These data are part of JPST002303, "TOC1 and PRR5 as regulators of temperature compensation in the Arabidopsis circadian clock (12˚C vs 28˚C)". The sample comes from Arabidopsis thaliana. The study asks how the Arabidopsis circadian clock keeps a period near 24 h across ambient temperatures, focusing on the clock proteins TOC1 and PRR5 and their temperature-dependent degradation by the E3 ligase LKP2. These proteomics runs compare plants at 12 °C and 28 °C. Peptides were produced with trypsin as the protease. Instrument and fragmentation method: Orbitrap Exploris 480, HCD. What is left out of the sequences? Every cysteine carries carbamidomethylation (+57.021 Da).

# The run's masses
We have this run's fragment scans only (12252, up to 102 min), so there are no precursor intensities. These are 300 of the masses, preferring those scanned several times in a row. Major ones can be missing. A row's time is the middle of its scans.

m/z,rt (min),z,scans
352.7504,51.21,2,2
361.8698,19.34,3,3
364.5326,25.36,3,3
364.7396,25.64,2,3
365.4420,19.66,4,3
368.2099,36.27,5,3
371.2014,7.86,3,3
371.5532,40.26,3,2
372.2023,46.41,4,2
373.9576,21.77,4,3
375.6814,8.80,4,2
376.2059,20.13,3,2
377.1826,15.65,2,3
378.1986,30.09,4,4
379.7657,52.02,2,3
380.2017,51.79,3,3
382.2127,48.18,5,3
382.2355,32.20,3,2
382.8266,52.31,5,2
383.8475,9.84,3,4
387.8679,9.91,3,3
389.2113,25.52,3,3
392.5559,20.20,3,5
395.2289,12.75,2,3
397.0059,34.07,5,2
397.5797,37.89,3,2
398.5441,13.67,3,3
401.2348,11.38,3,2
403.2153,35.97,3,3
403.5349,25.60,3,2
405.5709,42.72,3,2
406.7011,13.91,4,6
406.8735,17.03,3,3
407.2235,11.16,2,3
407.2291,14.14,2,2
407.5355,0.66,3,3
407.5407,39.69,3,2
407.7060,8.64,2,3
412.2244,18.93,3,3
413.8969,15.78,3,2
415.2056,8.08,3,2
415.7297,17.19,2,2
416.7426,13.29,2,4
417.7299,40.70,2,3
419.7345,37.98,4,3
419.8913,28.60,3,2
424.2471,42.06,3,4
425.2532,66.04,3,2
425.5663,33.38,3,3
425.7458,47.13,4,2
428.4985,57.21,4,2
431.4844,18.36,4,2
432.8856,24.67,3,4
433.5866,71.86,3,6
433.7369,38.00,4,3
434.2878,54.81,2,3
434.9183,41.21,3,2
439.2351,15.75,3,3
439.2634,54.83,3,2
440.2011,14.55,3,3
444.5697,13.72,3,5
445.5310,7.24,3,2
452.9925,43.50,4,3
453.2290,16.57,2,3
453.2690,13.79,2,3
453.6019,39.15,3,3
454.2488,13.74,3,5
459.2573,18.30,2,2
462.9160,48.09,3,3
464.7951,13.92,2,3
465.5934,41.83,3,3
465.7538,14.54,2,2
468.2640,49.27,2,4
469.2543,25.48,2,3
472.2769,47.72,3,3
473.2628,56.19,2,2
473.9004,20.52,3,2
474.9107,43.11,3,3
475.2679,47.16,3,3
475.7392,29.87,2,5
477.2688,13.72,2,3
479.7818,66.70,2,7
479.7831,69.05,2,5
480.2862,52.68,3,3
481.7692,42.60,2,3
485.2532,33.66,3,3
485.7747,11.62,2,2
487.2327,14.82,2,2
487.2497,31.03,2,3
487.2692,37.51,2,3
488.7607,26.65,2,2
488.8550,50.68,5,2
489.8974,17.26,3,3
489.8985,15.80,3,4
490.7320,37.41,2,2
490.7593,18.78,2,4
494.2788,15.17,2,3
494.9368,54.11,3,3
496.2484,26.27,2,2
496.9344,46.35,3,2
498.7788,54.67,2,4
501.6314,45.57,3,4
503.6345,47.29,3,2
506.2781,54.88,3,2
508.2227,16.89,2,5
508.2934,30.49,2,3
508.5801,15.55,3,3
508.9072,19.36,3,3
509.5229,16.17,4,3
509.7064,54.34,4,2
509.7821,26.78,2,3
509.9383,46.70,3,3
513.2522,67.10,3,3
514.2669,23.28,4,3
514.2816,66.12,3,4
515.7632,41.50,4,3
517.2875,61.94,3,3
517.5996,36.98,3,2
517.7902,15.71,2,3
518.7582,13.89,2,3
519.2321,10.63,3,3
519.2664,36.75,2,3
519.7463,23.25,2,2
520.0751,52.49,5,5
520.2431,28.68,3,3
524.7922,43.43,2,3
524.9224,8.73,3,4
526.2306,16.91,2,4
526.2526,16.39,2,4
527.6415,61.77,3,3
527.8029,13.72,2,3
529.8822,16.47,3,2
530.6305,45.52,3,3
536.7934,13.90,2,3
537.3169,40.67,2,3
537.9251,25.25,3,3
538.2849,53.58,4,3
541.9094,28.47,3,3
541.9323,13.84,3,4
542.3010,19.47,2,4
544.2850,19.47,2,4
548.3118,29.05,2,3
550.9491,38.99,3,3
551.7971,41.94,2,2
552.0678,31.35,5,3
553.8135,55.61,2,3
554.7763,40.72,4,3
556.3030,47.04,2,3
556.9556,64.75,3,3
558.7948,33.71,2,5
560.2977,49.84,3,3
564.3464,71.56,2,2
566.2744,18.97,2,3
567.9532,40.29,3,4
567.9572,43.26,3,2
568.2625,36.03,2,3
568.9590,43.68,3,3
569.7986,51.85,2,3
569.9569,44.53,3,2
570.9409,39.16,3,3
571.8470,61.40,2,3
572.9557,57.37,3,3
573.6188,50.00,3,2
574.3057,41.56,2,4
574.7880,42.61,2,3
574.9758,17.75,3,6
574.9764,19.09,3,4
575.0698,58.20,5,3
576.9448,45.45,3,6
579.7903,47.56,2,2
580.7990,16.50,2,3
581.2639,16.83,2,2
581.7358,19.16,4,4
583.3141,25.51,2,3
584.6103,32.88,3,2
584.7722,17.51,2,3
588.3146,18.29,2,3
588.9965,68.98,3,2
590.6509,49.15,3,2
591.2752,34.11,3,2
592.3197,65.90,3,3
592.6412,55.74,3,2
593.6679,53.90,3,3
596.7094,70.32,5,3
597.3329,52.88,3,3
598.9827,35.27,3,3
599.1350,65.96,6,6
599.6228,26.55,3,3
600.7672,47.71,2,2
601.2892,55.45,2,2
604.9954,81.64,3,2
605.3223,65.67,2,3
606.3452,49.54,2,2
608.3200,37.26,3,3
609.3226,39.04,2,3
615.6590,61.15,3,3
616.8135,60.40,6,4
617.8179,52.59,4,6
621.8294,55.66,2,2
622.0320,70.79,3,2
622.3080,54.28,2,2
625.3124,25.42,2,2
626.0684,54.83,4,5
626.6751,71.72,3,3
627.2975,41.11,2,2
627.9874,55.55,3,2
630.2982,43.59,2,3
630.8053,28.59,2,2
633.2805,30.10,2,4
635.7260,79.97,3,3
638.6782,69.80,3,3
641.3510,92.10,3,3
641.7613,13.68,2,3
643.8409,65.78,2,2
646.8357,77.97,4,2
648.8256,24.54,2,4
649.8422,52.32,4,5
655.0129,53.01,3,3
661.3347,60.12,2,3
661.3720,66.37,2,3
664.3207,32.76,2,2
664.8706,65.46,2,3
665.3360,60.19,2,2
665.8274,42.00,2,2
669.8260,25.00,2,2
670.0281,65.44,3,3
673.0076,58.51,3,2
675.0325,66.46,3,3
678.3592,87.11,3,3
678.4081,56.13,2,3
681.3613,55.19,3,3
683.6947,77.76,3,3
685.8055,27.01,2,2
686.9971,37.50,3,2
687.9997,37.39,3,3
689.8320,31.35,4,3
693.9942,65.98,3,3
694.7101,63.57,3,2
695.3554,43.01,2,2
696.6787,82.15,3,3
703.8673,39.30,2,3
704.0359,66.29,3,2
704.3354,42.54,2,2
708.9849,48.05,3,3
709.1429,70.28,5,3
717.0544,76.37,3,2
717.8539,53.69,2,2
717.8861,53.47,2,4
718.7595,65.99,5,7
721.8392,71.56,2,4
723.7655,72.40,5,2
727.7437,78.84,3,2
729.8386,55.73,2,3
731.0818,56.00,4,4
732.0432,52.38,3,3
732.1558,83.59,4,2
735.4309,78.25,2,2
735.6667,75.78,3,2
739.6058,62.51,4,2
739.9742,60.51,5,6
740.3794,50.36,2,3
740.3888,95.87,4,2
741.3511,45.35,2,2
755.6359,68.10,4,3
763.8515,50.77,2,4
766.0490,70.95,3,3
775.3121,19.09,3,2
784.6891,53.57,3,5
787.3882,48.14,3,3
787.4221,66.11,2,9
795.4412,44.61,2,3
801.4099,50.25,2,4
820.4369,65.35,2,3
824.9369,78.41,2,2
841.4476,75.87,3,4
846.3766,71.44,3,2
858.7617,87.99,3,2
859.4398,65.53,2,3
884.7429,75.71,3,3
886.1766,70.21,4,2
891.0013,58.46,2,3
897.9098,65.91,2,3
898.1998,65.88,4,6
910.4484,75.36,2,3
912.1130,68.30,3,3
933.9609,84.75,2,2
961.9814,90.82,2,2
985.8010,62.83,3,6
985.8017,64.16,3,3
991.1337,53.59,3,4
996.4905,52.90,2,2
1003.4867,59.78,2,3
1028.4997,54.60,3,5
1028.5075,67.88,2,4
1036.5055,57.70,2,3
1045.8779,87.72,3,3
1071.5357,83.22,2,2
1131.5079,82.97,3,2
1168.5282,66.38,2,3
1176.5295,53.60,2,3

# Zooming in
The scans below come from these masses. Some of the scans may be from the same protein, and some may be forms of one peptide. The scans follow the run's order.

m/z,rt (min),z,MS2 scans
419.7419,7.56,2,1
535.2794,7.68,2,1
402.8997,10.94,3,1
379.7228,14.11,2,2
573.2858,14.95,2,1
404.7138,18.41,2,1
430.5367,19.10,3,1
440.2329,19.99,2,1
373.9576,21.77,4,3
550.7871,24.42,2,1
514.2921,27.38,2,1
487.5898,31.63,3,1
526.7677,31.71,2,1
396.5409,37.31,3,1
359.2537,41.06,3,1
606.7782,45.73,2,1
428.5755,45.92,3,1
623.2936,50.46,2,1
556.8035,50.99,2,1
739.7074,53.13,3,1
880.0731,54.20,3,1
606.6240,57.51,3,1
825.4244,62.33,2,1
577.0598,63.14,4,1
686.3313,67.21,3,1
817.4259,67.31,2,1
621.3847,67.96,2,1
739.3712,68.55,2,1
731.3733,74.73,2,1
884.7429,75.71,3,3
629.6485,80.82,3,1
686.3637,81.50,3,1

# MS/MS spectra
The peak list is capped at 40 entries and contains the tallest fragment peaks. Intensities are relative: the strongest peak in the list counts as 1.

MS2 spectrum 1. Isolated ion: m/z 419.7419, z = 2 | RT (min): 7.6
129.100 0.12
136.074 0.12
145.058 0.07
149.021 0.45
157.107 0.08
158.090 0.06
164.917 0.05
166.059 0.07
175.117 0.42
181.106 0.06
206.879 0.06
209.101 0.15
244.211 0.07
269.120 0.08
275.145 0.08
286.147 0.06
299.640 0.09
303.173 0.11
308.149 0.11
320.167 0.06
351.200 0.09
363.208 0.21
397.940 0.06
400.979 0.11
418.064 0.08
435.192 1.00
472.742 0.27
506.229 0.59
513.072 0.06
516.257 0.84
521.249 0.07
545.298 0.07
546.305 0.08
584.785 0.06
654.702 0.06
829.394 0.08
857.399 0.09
Rank 1: no confident match

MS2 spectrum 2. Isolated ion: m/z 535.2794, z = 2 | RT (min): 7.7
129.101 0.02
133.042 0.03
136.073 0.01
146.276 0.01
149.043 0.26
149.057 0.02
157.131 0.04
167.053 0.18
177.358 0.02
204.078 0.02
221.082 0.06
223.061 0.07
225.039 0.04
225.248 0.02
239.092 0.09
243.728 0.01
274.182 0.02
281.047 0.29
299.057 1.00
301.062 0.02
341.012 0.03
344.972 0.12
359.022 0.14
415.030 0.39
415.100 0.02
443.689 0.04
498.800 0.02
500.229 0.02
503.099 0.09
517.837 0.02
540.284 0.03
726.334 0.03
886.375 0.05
Rank 1: KEMYFPVR
Estimated probability: 60%
Labelled peaks:
136.073 imm Y
274.182 y2

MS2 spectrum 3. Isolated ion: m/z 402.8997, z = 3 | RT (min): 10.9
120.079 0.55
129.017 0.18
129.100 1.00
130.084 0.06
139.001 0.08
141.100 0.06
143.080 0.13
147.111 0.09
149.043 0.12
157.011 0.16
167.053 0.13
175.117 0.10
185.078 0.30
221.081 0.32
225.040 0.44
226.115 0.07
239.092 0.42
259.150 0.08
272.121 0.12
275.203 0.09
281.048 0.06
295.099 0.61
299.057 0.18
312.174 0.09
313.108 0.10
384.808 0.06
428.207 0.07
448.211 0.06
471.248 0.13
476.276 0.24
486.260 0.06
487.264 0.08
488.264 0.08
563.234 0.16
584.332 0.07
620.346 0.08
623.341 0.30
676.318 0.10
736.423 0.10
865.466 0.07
Rank 1: AKAAEIFSNKK
Estimated probability: 98%
Labelled peaks:
120.079 imm F
129.100 y1-H2O
130.084 y1-NH3
147.111 y1
272.121 int. AAE
275.203 y2
312.174 y5 2+
471.248 b5
476.276 y4
584.332 b6
623.341 y5
736.423 y6
865.466 y7

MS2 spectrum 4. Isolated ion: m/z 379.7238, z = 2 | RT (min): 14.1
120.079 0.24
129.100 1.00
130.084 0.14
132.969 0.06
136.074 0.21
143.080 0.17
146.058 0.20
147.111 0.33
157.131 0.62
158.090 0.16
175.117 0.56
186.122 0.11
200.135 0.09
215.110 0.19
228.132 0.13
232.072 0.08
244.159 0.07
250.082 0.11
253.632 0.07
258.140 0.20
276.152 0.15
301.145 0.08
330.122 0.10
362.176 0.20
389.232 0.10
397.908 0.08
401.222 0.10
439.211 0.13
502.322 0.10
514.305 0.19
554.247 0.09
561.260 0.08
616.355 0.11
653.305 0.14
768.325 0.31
Rank 1: AANILEK
Estimated probability: 99%
Labelled peaks:
129.100 y1-H2O
130.084 y1-NH3
143.080 b2
147.111 y1
258.140 y2-H2O
276.152 y2
389.232 y3
502.322 y4
616.355 y5

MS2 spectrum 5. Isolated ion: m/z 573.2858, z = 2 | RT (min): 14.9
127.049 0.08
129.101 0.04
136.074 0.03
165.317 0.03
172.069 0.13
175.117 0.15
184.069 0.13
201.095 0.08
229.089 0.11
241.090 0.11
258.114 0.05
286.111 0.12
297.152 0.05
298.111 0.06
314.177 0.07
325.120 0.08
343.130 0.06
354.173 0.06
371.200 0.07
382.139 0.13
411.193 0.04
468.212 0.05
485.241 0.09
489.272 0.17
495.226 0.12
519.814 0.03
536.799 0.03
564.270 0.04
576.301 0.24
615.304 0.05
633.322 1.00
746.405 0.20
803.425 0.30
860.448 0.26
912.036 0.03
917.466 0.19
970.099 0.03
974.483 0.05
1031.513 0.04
Rank 1: GGGGGMGGGINRR
Estimated probability: 90%
Labelled peaks:
172.069 b3
175.117 y1
201.095 a4
229.089 b4
258.114 a5
286.111 b5
564.270 parent-H2O 2+
860.448 y8
917.466 y9
974.483 y10
1031.513 y11

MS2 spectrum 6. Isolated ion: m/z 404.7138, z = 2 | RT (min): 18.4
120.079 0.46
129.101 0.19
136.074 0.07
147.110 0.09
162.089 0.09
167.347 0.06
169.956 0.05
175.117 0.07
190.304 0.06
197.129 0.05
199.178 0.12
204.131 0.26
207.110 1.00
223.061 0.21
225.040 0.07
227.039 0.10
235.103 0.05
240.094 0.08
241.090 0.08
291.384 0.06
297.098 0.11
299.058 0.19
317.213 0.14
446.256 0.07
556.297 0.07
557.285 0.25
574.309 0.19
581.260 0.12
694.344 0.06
Rank 1: SFQEIGK
Estimated probability: 95%
Labelled peaks:
120.079 imm F
129.101 y1-H2O
147.110 y1
204.131 y2
207.110 a2
235.103 b2
317.213 y3
446.256 y4
556.297 y5-H2O
557.285 y5-NH3
574.309 y5

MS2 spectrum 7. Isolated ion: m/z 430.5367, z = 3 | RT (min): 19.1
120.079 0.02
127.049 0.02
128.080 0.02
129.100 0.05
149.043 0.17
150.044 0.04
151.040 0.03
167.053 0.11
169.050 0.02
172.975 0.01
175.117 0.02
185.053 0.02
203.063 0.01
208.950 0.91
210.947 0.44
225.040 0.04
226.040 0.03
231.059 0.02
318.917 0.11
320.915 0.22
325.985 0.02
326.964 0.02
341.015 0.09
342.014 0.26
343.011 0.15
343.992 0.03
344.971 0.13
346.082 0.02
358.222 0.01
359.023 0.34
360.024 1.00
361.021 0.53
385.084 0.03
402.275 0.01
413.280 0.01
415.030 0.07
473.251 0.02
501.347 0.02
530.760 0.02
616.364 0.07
Rank 1: GGDDDDVDVVKR
Estimated probability: 90%
Labelled peaks:
175.117 y1
358.222 y6 2+
402.275 y3
473.251 y8 2+
501.347 y4
530.760 y9 2+
616.364 y5

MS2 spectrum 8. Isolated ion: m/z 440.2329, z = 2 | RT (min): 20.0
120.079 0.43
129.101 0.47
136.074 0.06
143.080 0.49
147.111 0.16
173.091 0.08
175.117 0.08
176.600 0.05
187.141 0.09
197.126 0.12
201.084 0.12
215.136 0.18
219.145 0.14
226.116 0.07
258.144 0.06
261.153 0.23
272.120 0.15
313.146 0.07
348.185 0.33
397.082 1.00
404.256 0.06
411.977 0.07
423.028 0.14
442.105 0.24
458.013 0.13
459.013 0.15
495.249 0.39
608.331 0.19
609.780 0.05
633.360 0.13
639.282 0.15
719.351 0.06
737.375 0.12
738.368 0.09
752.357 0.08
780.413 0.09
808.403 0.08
Rank 1: AAEIFSNK
Estimated probability: 99%
Labelled peaks:
120.079 imm F
129.101 y1-H2O
143.080 b2
147.111 y1
261.153 y2
272.120 b3
348.185 y3
495.249 y4
608.331 y5
737.375 y6
808.403 y7

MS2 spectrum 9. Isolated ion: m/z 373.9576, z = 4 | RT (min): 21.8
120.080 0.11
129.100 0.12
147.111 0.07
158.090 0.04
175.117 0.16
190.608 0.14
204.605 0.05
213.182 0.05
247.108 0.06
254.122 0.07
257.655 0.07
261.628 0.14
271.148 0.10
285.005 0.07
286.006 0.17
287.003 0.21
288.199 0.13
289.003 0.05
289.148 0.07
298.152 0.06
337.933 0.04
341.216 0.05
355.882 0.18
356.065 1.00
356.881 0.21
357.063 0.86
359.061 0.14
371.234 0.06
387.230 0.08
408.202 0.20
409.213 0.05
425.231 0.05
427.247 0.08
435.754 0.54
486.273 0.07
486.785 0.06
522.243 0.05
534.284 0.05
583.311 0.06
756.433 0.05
Rank 1: NRHNTPSRLELR
Estimated probability: 99%
Labelled peaks:
158.090 y1-NH3
175.117 y1
204.605 b3 2+
254.122 b2-NH3
261.628 b4 2+
271.148 b2
288.199 y2
387.230 y6 2+
408.202 b3
427.247 y7-NH3 2+
435.754 y7 2+
486.273 y8 2+
522.243 b4
583.311 int. PSRLE
756.433 y6-NH3

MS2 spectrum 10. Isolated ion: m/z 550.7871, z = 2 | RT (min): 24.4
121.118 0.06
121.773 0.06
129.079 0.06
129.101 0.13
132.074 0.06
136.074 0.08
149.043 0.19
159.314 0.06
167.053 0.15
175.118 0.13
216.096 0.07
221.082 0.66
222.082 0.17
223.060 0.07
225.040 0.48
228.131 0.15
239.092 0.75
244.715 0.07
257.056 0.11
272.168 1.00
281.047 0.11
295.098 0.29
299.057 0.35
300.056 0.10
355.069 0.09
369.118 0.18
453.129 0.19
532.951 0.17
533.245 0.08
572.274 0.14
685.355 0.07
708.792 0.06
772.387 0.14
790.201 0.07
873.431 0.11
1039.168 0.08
Rank 1: INTSIGQDPR
Estimated probability: 99%
Labelled peaks:
175.118 y1
228.131 b2
272.168 y2
572.274 y5
685.355 y6
772.387 y7
873.431 y8

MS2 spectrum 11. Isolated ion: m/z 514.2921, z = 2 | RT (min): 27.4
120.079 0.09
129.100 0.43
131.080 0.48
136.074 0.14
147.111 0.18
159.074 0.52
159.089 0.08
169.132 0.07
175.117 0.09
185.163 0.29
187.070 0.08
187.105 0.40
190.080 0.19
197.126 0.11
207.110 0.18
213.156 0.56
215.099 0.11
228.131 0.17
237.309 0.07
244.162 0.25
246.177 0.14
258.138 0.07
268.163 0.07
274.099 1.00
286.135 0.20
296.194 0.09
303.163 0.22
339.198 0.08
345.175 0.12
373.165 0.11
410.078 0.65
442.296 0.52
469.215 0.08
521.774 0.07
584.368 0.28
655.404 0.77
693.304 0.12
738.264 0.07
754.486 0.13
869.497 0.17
Rank 1: SADVAAAPVVK
Estimated probability: 99%
Labelled peaks:
129.100 y1-H2O
131.080 a2
147.111 y1
159.074 b2
169.132 int. PV-CO
187.070 int. AD
187.105 int. DV-CO
197.126 int. PV
215.099 int. DV
246.177 y2
268.163 int. APV
274.099 b3
286.135 int. ADV
296.194 int. PVV
339.198 int. AAPV
373.165 b4
442.296 y4
584.368 y6
655.404 y7
869.497 y9

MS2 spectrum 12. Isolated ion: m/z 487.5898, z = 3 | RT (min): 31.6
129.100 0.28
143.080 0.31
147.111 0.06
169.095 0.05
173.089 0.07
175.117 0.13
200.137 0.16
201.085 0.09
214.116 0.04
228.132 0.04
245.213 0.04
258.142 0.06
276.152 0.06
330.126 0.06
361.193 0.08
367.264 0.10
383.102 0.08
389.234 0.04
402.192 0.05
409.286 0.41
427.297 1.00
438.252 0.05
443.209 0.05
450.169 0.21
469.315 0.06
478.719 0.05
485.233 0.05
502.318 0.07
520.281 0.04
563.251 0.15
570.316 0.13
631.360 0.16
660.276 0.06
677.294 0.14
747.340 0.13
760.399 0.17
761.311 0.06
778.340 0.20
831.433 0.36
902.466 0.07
Rank 1: IKEQAITNLCDR
Estimated probability: 99%
Labelled peaks:
175.117 y1
450.169 y3
563.251 y4
570.316 b5
677.294 y5
761.311 y6-NH3
778.340 y6
Probable co-eluting peptide: AAAEELLEK (2+, m/z 487.26): b2 143.080, y1 147.111, b3 214.116, y2 276.152, y3 389.234, y4 502.318, y5 631.360, y6 760.399, y7 831.433, y8 902.466

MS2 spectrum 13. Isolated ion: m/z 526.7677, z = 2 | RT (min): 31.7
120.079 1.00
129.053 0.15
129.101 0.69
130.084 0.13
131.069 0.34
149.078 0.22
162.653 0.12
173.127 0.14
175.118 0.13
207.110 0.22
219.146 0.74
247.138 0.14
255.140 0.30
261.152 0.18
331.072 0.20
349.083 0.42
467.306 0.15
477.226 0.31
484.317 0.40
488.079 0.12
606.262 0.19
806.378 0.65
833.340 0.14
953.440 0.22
Rank 1: VFSLESENK
Estimated probability: 99%
Labelled peaks:
120.079 imm F
129.101 y1-H2O
130.084 y1-NH3
219.146 a2
247.138 b2
261.152 y2
477.226 y4
606.262 y5
806.378 y7
953.440 y8

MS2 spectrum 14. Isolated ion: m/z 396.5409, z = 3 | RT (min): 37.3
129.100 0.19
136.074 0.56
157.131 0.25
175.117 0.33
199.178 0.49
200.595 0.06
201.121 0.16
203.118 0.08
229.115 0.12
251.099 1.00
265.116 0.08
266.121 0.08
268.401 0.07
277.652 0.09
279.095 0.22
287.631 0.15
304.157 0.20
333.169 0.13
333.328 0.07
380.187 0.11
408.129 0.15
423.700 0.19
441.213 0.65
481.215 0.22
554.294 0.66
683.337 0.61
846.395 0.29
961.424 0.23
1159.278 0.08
Rank 1: LLDYELHER
Estimated probability: 99%
Labelled peaks:
136.074 imm Y
175.117 y1
199.178 a2
201.121 int. LD-CO
229.115 int. LD
251.099 int. DY-CO
277.652 y4 2+
279.095 int. DY
304.157 y2
333.169 y5-H2O 2+
380.187 int. ELH
423.700 y6 2+
441.213 y3
481.215 y7 2+
554.294 y4
683.337 y5
846.395 y6
961.424 y7

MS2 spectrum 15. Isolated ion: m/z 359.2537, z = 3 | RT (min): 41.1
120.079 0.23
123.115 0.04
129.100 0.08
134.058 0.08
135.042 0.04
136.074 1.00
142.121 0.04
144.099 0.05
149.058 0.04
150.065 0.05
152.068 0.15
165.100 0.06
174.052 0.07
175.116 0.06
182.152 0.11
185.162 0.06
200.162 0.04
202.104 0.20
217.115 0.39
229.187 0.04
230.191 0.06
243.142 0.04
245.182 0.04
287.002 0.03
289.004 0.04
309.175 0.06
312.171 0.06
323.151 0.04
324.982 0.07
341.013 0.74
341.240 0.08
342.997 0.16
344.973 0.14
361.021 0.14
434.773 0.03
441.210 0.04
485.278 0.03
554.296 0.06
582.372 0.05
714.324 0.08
Rank 1: not identified

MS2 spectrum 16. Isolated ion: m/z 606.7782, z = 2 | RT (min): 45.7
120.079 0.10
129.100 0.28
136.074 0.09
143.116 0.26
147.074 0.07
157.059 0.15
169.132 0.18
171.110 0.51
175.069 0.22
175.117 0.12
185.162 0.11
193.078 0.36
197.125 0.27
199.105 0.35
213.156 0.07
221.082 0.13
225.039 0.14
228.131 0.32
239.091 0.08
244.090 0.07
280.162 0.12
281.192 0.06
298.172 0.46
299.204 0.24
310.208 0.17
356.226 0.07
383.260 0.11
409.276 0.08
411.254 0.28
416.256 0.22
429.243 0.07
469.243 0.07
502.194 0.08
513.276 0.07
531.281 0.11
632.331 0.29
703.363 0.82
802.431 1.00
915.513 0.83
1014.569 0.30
Rank 1: not identified

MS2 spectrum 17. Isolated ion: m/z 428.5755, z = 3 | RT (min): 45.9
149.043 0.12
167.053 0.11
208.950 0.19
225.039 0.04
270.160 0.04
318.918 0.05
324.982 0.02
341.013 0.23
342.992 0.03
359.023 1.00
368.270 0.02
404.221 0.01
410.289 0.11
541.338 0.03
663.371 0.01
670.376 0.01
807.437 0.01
Rank 1: LSYLHEPGVLR
Estimated probability: 90%
Labelled peaks:
404.221 y7 2+
541.338 y5
670.376 y6
807.437 y7

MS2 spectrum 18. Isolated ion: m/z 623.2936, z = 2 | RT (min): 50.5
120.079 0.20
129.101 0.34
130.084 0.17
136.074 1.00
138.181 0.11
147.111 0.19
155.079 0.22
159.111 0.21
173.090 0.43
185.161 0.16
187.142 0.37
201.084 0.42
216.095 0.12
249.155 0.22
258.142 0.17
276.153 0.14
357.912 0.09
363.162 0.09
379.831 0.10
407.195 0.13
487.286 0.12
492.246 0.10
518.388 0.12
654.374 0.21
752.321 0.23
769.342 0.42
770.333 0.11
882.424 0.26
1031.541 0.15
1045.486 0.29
Rank 1: AEYINTFMEK
Estimated probability: 99%
Labelled peaks:
120.079 imm F
129.101 y1-H2O
130.084 y1-NH3
136.074 imm Y
147.111 y1
173.090 a2
201.084 b2
216.095 int. NT
258.142 y2-H2O
276.153 y2
363.162 int. NTF
407.195 y3
752.321 y6-NH3
769.342 y6
882.424 y7
1045.486 y8

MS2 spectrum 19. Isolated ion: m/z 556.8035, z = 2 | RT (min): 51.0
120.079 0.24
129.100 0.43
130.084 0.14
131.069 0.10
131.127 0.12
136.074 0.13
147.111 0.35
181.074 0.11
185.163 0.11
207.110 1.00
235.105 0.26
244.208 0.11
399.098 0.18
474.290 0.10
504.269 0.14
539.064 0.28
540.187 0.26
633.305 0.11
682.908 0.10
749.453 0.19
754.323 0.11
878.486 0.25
Rank 1: SFEFKDIVK
Estimated probability: 99%
Labelled peaks:
120.079 imm F
129.100 y1-H2O
130.084 y1-NH3
147.111 y1
207.110 a2
235.105 b2
474.290 y4
504.269 y8-H2O 2+
749.453 y6
754.323 b6
878.486 y7

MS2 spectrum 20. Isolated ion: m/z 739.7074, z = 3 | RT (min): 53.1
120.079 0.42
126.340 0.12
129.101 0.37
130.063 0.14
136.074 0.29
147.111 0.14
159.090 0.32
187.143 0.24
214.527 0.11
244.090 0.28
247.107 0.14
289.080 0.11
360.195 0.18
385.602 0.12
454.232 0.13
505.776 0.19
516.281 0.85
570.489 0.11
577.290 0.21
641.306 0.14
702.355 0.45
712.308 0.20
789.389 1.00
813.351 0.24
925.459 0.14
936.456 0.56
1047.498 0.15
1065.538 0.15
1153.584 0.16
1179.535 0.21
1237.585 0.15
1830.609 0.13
Rank 1: LTGKHETASIDQFSWGVANR
Estimated probability: 90%
Labelled peaks:
120.079 imm F
159.090 imm W
187.143 a2
244.090 int. DQ
360.195 y3
454.232 b9-H2O 2+
516.281 y5
577.290 b11 2+
702.355 y6
789.389 y7
925.459 b9
936.456 y8
1047.498 y9-NH3
1153.584 b11
1179.535 y10

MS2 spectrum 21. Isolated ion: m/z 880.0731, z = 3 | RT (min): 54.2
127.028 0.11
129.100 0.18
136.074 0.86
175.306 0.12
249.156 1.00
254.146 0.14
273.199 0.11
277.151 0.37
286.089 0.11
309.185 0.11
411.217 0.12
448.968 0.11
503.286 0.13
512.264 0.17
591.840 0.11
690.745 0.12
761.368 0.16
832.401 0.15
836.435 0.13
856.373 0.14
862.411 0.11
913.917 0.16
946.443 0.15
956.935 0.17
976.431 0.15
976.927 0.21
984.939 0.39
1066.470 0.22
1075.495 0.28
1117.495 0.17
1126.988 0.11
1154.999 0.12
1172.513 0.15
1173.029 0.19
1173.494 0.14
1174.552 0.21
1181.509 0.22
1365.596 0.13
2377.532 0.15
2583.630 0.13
Rank 1: YIETYGSLNNGDHVENAEESLAGR
Estimated probability: 90%
Labelled peaks:
136.074 imm Y
249.156 a2
277.151 b2
503.286 y5
761.368 y7
832.401 y8
856.373 y16 2+
946.443 y9
976.431 y19-NH3 2+
976.927 y19-NH3 2+ iso1
984.939 y19 2+
1066.470 y20 2+
1075.495 y10
1172.513 y22-H2O 2+
1174.552 y11
1181.509 y22 2+

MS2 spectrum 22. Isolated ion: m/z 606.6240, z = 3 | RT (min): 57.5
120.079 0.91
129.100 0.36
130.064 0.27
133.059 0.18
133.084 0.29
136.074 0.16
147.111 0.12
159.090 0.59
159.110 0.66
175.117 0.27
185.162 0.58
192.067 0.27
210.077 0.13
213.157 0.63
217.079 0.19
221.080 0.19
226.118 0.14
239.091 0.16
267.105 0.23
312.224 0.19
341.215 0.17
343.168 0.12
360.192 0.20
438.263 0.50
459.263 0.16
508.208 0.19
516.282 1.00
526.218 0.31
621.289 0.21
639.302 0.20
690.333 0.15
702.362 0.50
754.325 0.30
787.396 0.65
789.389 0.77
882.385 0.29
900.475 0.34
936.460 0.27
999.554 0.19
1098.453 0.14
Relative to scan 20, the neutral mass is about 399.25 Da lighter. Recurring here: scan 20's y3, y5, y6, y7 and y8. Moved by the same mass: that scan's b9 to 526.218 (b5 here), b11 to 754.325 (b7 here).
Rank 1: HETASIDQFSWGVANR
Estimated probability: 99%
Labelled peaks:
120.079 imm F
159.090 imm W
175.117 y1
267.105 b2
343.168 y3-NH3
360.192 y3
459.263 y4
508.208 b5-H2O
516.282 y5
526.218 b5
621.289 b6-H2O
639.302 b6
690.333 y12 2+
702.362 y6
754.325 b7
789.389 y7
882.385 b8
936.460 y8

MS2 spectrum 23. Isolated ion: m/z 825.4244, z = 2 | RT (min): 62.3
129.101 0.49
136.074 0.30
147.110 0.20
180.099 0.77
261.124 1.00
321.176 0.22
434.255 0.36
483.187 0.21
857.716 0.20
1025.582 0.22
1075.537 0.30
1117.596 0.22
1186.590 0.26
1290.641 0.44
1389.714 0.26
Rank 1: IM(ox)VSQADDVAGIISSK
Estimated probability: 90%
Labelled peaks:
129.101 y1-H2O
147.110 y1
261.124 b2
321.176 y3
434.255 y4
1075.537 y11
1186.590 y12-NH3
1290.641 y13
1389.714 y14

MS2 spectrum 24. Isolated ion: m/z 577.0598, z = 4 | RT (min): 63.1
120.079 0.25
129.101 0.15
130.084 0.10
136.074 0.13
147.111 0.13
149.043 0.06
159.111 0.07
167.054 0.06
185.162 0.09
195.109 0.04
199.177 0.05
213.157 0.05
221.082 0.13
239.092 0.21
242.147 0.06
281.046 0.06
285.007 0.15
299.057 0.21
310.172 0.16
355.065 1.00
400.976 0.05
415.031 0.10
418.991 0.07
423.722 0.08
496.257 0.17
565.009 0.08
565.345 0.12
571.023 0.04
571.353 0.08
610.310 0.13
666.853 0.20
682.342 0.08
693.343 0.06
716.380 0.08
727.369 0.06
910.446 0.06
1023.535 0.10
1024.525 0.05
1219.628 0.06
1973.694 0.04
Rank 1: LQKENNFVILDVRPEAEYK
Estimated probability: 90%
Labelled peaks:
120.079 imm F
129.101 y1-H2O
130.084 y1-NH3
136.074 imm Y
147.111 y1
242.147 b2
310.172 y2
496.257 y8 2+
610.310 y10 2+
666.853 y11 2+
716.380 y12 2+
727.369 b6
1023.535 y17-H2O 2+
1219.628 y10

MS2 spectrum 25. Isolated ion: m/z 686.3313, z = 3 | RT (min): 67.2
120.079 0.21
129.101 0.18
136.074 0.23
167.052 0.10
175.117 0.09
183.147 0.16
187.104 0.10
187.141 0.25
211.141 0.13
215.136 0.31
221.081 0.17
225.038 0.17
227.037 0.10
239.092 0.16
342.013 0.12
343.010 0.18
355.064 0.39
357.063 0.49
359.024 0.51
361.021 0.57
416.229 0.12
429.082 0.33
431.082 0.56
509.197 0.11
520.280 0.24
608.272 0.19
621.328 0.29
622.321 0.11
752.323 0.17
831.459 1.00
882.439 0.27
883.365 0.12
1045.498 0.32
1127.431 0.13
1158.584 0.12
Rank 1: EHNGAVSGMEDVPITPFTR
Estimated probability: 90%
Labelled peaks:
120.079 imm F
175.117 y1
416.229 y7 2+
520.280 y4
608.272 b6
621.328 y5
752.323 b8
831.459 y7
883.365 b9
1127.431 b11

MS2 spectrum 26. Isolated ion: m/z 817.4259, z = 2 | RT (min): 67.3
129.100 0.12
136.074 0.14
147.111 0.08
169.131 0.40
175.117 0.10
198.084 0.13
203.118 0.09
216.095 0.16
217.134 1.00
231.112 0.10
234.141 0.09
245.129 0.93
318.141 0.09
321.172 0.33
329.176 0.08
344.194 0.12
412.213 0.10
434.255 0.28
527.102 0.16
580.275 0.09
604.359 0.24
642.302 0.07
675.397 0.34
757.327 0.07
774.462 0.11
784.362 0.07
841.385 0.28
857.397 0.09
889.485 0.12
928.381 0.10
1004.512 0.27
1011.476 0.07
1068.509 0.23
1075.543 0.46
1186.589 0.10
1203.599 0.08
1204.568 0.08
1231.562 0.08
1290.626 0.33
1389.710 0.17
Compared with scan 23, this peptide measures about 16.00 Da lighter. Recurring here: that scan's y1, y3, y4, y11, y13 and y14. Moved by the same mass: that scan's b2 to 245.129.
Rank 1: IMVSQADDVAGIISSK
Estimated probability: 99%
Labelled peaks:
129.100 y1-H2O
147.111 y1
198.084 int. SQ-H2O
203.118 int. MV-CO
216.095 int. SQ
217.134 a2
231.112 int. MV
234.141 y2
245.129 b2
321.172 y3
344.194 b3
434.255 y4
604.359 y6
675.397 y7
774.462 y8
889.485 y9
1004.512 y10
1075.543 y11
1186.589 y12-NH3
1203.599 y12
1290.626 y13
1389.710 y14

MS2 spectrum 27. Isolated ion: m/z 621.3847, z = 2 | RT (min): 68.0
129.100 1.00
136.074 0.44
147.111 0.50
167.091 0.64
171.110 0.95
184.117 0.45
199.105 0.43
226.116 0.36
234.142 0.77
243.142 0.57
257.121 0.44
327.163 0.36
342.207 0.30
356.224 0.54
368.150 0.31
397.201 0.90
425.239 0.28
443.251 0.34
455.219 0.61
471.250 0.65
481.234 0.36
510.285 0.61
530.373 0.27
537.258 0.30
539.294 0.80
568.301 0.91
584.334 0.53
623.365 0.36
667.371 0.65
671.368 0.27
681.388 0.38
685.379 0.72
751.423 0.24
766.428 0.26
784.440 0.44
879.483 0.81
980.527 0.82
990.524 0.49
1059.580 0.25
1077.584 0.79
Rank 1: no reliable match

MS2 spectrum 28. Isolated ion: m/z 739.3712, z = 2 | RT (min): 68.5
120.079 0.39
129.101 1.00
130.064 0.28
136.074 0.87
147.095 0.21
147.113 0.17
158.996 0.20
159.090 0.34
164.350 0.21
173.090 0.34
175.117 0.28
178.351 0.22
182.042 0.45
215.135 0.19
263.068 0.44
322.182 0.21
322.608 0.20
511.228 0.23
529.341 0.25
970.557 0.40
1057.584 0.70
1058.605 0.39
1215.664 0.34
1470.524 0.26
Rank 1: DM(ox)SASGDGIVAGLIR
Estimated probability: 90%
Labelled peaks:
175.117 y1
263.068 b2
529.341 y5
970.557 y10
1057.584 y11
1215.664 y13

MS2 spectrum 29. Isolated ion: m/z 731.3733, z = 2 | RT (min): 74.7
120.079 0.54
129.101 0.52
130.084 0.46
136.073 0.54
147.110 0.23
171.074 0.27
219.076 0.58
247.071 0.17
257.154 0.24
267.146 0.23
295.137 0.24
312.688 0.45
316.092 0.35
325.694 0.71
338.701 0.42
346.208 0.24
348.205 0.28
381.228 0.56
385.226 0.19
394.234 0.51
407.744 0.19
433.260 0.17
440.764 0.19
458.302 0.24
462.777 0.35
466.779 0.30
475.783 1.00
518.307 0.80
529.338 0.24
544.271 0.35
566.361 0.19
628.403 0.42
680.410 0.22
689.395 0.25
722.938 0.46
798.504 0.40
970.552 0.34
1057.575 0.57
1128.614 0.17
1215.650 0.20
Compared with scan 28, the neutral mass is about 16.00 Da lighter. The peaks in common include that scan's y5, y10, y11 and y13. Moved by the same mass: scan 28's b2 to 247.071.
Rank 1: DMSASGDGIVAGLIR
Estimated probability: 90%
Labelled peaks:
219.076 a2
247.071 b2
316.092 b3-H2O
458.302 y4
529.338 y5
628.403 y6
798.504 y8
970.552 y10
1057.575 y11
1128.614 y12
1215.650 y13

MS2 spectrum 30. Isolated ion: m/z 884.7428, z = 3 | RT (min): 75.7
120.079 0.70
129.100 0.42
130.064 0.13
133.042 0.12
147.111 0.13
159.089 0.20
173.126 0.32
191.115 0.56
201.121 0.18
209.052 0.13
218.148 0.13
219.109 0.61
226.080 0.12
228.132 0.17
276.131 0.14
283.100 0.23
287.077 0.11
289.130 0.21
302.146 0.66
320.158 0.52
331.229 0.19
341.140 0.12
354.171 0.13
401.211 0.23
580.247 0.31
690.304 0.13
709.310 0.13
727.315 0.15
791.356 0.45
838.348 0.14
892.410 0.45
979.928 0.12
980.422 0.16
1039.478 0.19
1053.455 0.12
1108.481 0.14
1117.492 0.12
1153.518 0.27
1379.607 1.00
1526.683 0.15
Rank 1: AFTVQFGSCKFPENFTGCQDLAK
Estimated probability: 99%
Labelled peaks:
120.079 imm F
129.100 y1-H2O
133.042 imm C(cam)
147.111 y1
191.115 a2
201.121 y2-NH3
218.148 y2
219.109 b2
228.132 int. VQ
276.131 int. QF
289.130 int. CK
302.146 b3-H2O
320.158 b3
331.229 y3
341.140 int. PEN
401.211 b4-H2O
690.304 y12 2+
791.356 y7
892.410 y8
979.928 y17 2+
980.422 b9-H2O
1039.478 y9
1053.455 y18 2+
1108.481 y19-H2O 2+
1117.492 y19 2+
1153.518 y10
1379.607 y12
1526.683 y13

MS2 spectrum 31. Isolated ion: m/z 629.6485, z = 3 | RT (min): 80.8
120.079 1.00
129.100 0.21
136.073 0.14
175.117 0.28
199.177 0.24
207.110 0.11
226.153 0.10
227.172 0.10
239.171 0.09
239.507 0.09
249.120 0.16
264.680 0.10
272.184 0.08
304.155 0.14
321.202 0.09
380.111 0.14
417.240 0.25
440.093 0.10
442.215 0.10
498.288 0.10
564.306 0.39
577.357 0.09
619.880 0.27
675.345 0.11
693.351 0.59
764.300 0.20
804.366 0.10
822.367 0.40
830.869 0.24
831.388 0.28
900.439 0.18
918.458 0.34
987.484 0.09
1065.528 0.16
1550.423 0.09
Rank 1: LIERDFGSFEEFLER
Estimated probability: 99%
Labelled peaks:
120.079 imm F
175.117 y1
199.177 a2
227.172 b2
304.155 y2
417.240 y3
564.306 y4
675.345 y5-H2O
693.351 y5
822.367 y13-NH3 2+
830.869 y13 2+
900.439 b8-H2O
918.458 b8
1065.528 b9

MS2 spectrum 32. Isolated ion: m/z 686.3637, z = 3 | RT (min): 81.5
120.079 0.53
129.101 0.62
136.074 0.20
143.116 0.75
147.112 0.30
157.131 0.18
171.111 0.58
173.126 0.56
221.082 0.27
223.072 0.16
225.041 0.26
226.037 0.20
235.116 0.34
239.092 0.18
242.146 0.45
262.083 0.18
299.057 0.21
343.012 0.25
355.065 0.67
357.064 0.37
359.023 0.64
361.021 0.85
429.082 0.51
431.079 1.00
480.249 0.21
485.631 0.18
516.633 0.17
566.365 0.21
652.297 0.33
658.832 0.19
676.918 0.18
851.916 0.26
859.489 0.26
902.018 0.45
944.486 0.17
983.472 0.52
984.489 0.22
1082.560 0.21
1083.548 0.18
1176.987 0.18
Rank 1: GIALGELSPHVFAIGDAAYR
Estimated probability: 90%
Labelled peaks:
120.079 imm F
136.074 imm Y
143.116 a2
171.111 b2
242.146 b3
480.249 y4
652.297 y6
658.832 y12 2+
851.916 y16 2+
983.472 y9
1082.560 y10

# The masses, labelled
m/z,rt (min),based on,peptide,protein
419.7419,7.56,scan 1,no label,-
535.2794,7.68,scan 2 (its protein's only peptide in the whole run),KEMYFPVR (uncertain),"RPL35D, if the peptide is right (rests on one peptide)"
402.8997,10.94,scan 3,AKAAEIFSNKK,GLN2
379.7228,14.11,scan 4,AANILEK,OBE4
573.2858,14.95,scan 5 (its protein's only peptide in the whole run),GGGGGMGGGINRR,CDC48C (rests on one peptide)
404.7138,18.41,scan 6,SFQEIGK,OBE4 (or a close relative)
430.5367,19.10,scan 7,GGDDDDVDVVKR,a variant or close relative of Ubiquitin carboxyl-terminal hydrolase 26 (A0A7G2ESJ4)
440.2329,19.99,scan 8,AAEIFSNK,GLN2
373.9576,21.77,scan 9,NRHNTPSRLELR,rpl33
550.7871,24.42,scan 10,INTSIGQDPR,XI-1
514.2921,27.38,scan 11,SADVAAAPVVK,PATL1
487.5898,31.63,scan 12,IKEQAITNLCDR,RPN6
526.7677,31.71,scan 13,VFSLESENK,XI-1
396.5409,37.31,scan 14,LLDYELHER,FLN2
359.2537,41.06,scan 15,no label,-
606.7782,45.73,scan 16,no label,-
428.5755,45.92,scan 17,LSYLHEPGVLR,XI-1
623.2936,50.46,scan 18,AEYINTFMEK,FSD2
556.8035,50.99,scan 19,SFEFKDIVK,FUM1 (or a close relative)
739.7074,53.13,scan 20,LTGKHETASIDQFSWGVANR,GLN2
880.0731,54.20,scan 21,YIETYGSLNNGDHVENAEESLAGR,At3g11710
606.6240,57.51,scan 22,HETASIDQFSWGVANR,GLN2
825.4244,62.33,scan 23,IM(ox)VSQADDVAGIISSK,RPN6
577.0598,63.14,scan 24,LQKENNFVILDVRPEAEYK,At4g27700
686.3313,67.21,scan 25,EHNGAVSGMEDVPITPFTR,FLN2
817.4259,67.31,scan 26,IMVSQADDVAGIISSK,RPN6
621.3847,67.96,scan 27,no label,-
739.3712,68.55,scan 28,DM(ox)SASGDGIVAGLIR,FLN2
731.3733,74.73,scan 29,DMSASGDGIVAGLIR,FLN2
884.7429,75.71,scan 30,AFTVQFGSCKFPENFTGCQDLAK,PSAN
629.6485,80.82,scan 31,LIERDFGSFEEFLER,FSD2
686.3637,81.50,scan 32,GIALGELSPHVFAIGDAAYR,XI-1

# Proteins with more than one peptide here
- Scans 3, 8, 20 and 22: 4 peptides of Glutamine synthetase, chloroplastic/mitochondrial (GLN2, Q43127). These scans cover residues 166-176 and 350-369 of its 430 residues.
- Scans 4 and 6: 2 peptides of Protein OBERON 4 (OBE4, Q84TI3). These scans cover residues 247-253 and 639-645 of its 1162 residues. 1 of the peptides could also come from a close relative.
- Scans 10, 13, 17 and 32: 4 peptides of Myosin-5 (XI-1, Q39160). These scans cover residues 67-77, 119-138, 413-422 and 1034-1042 of its 1520 residues.
- Scans 12, 23 and 26: 2 peptides of 26S proteasome non-ATPase regulatory subunit 11 homolog (RPN6, Q9LP45). These scans cover residues 42-53 and 255-270 of its 419 residues.
- Scans 14, 25, 28 and 29: 3 peptides of Fructokinase-like 2, chloroplastic (FLN2, F4I0K2). These scans cover residues 227-235 and 471-504 of its 614 residues.
- Scans 18 and 31: 2 peptides of Superoxide dismutase [Fe] 2, chloroplastic (FSD2, Q9LU64). These scans cover residues 151-165 and 243-252 of its 305 residues.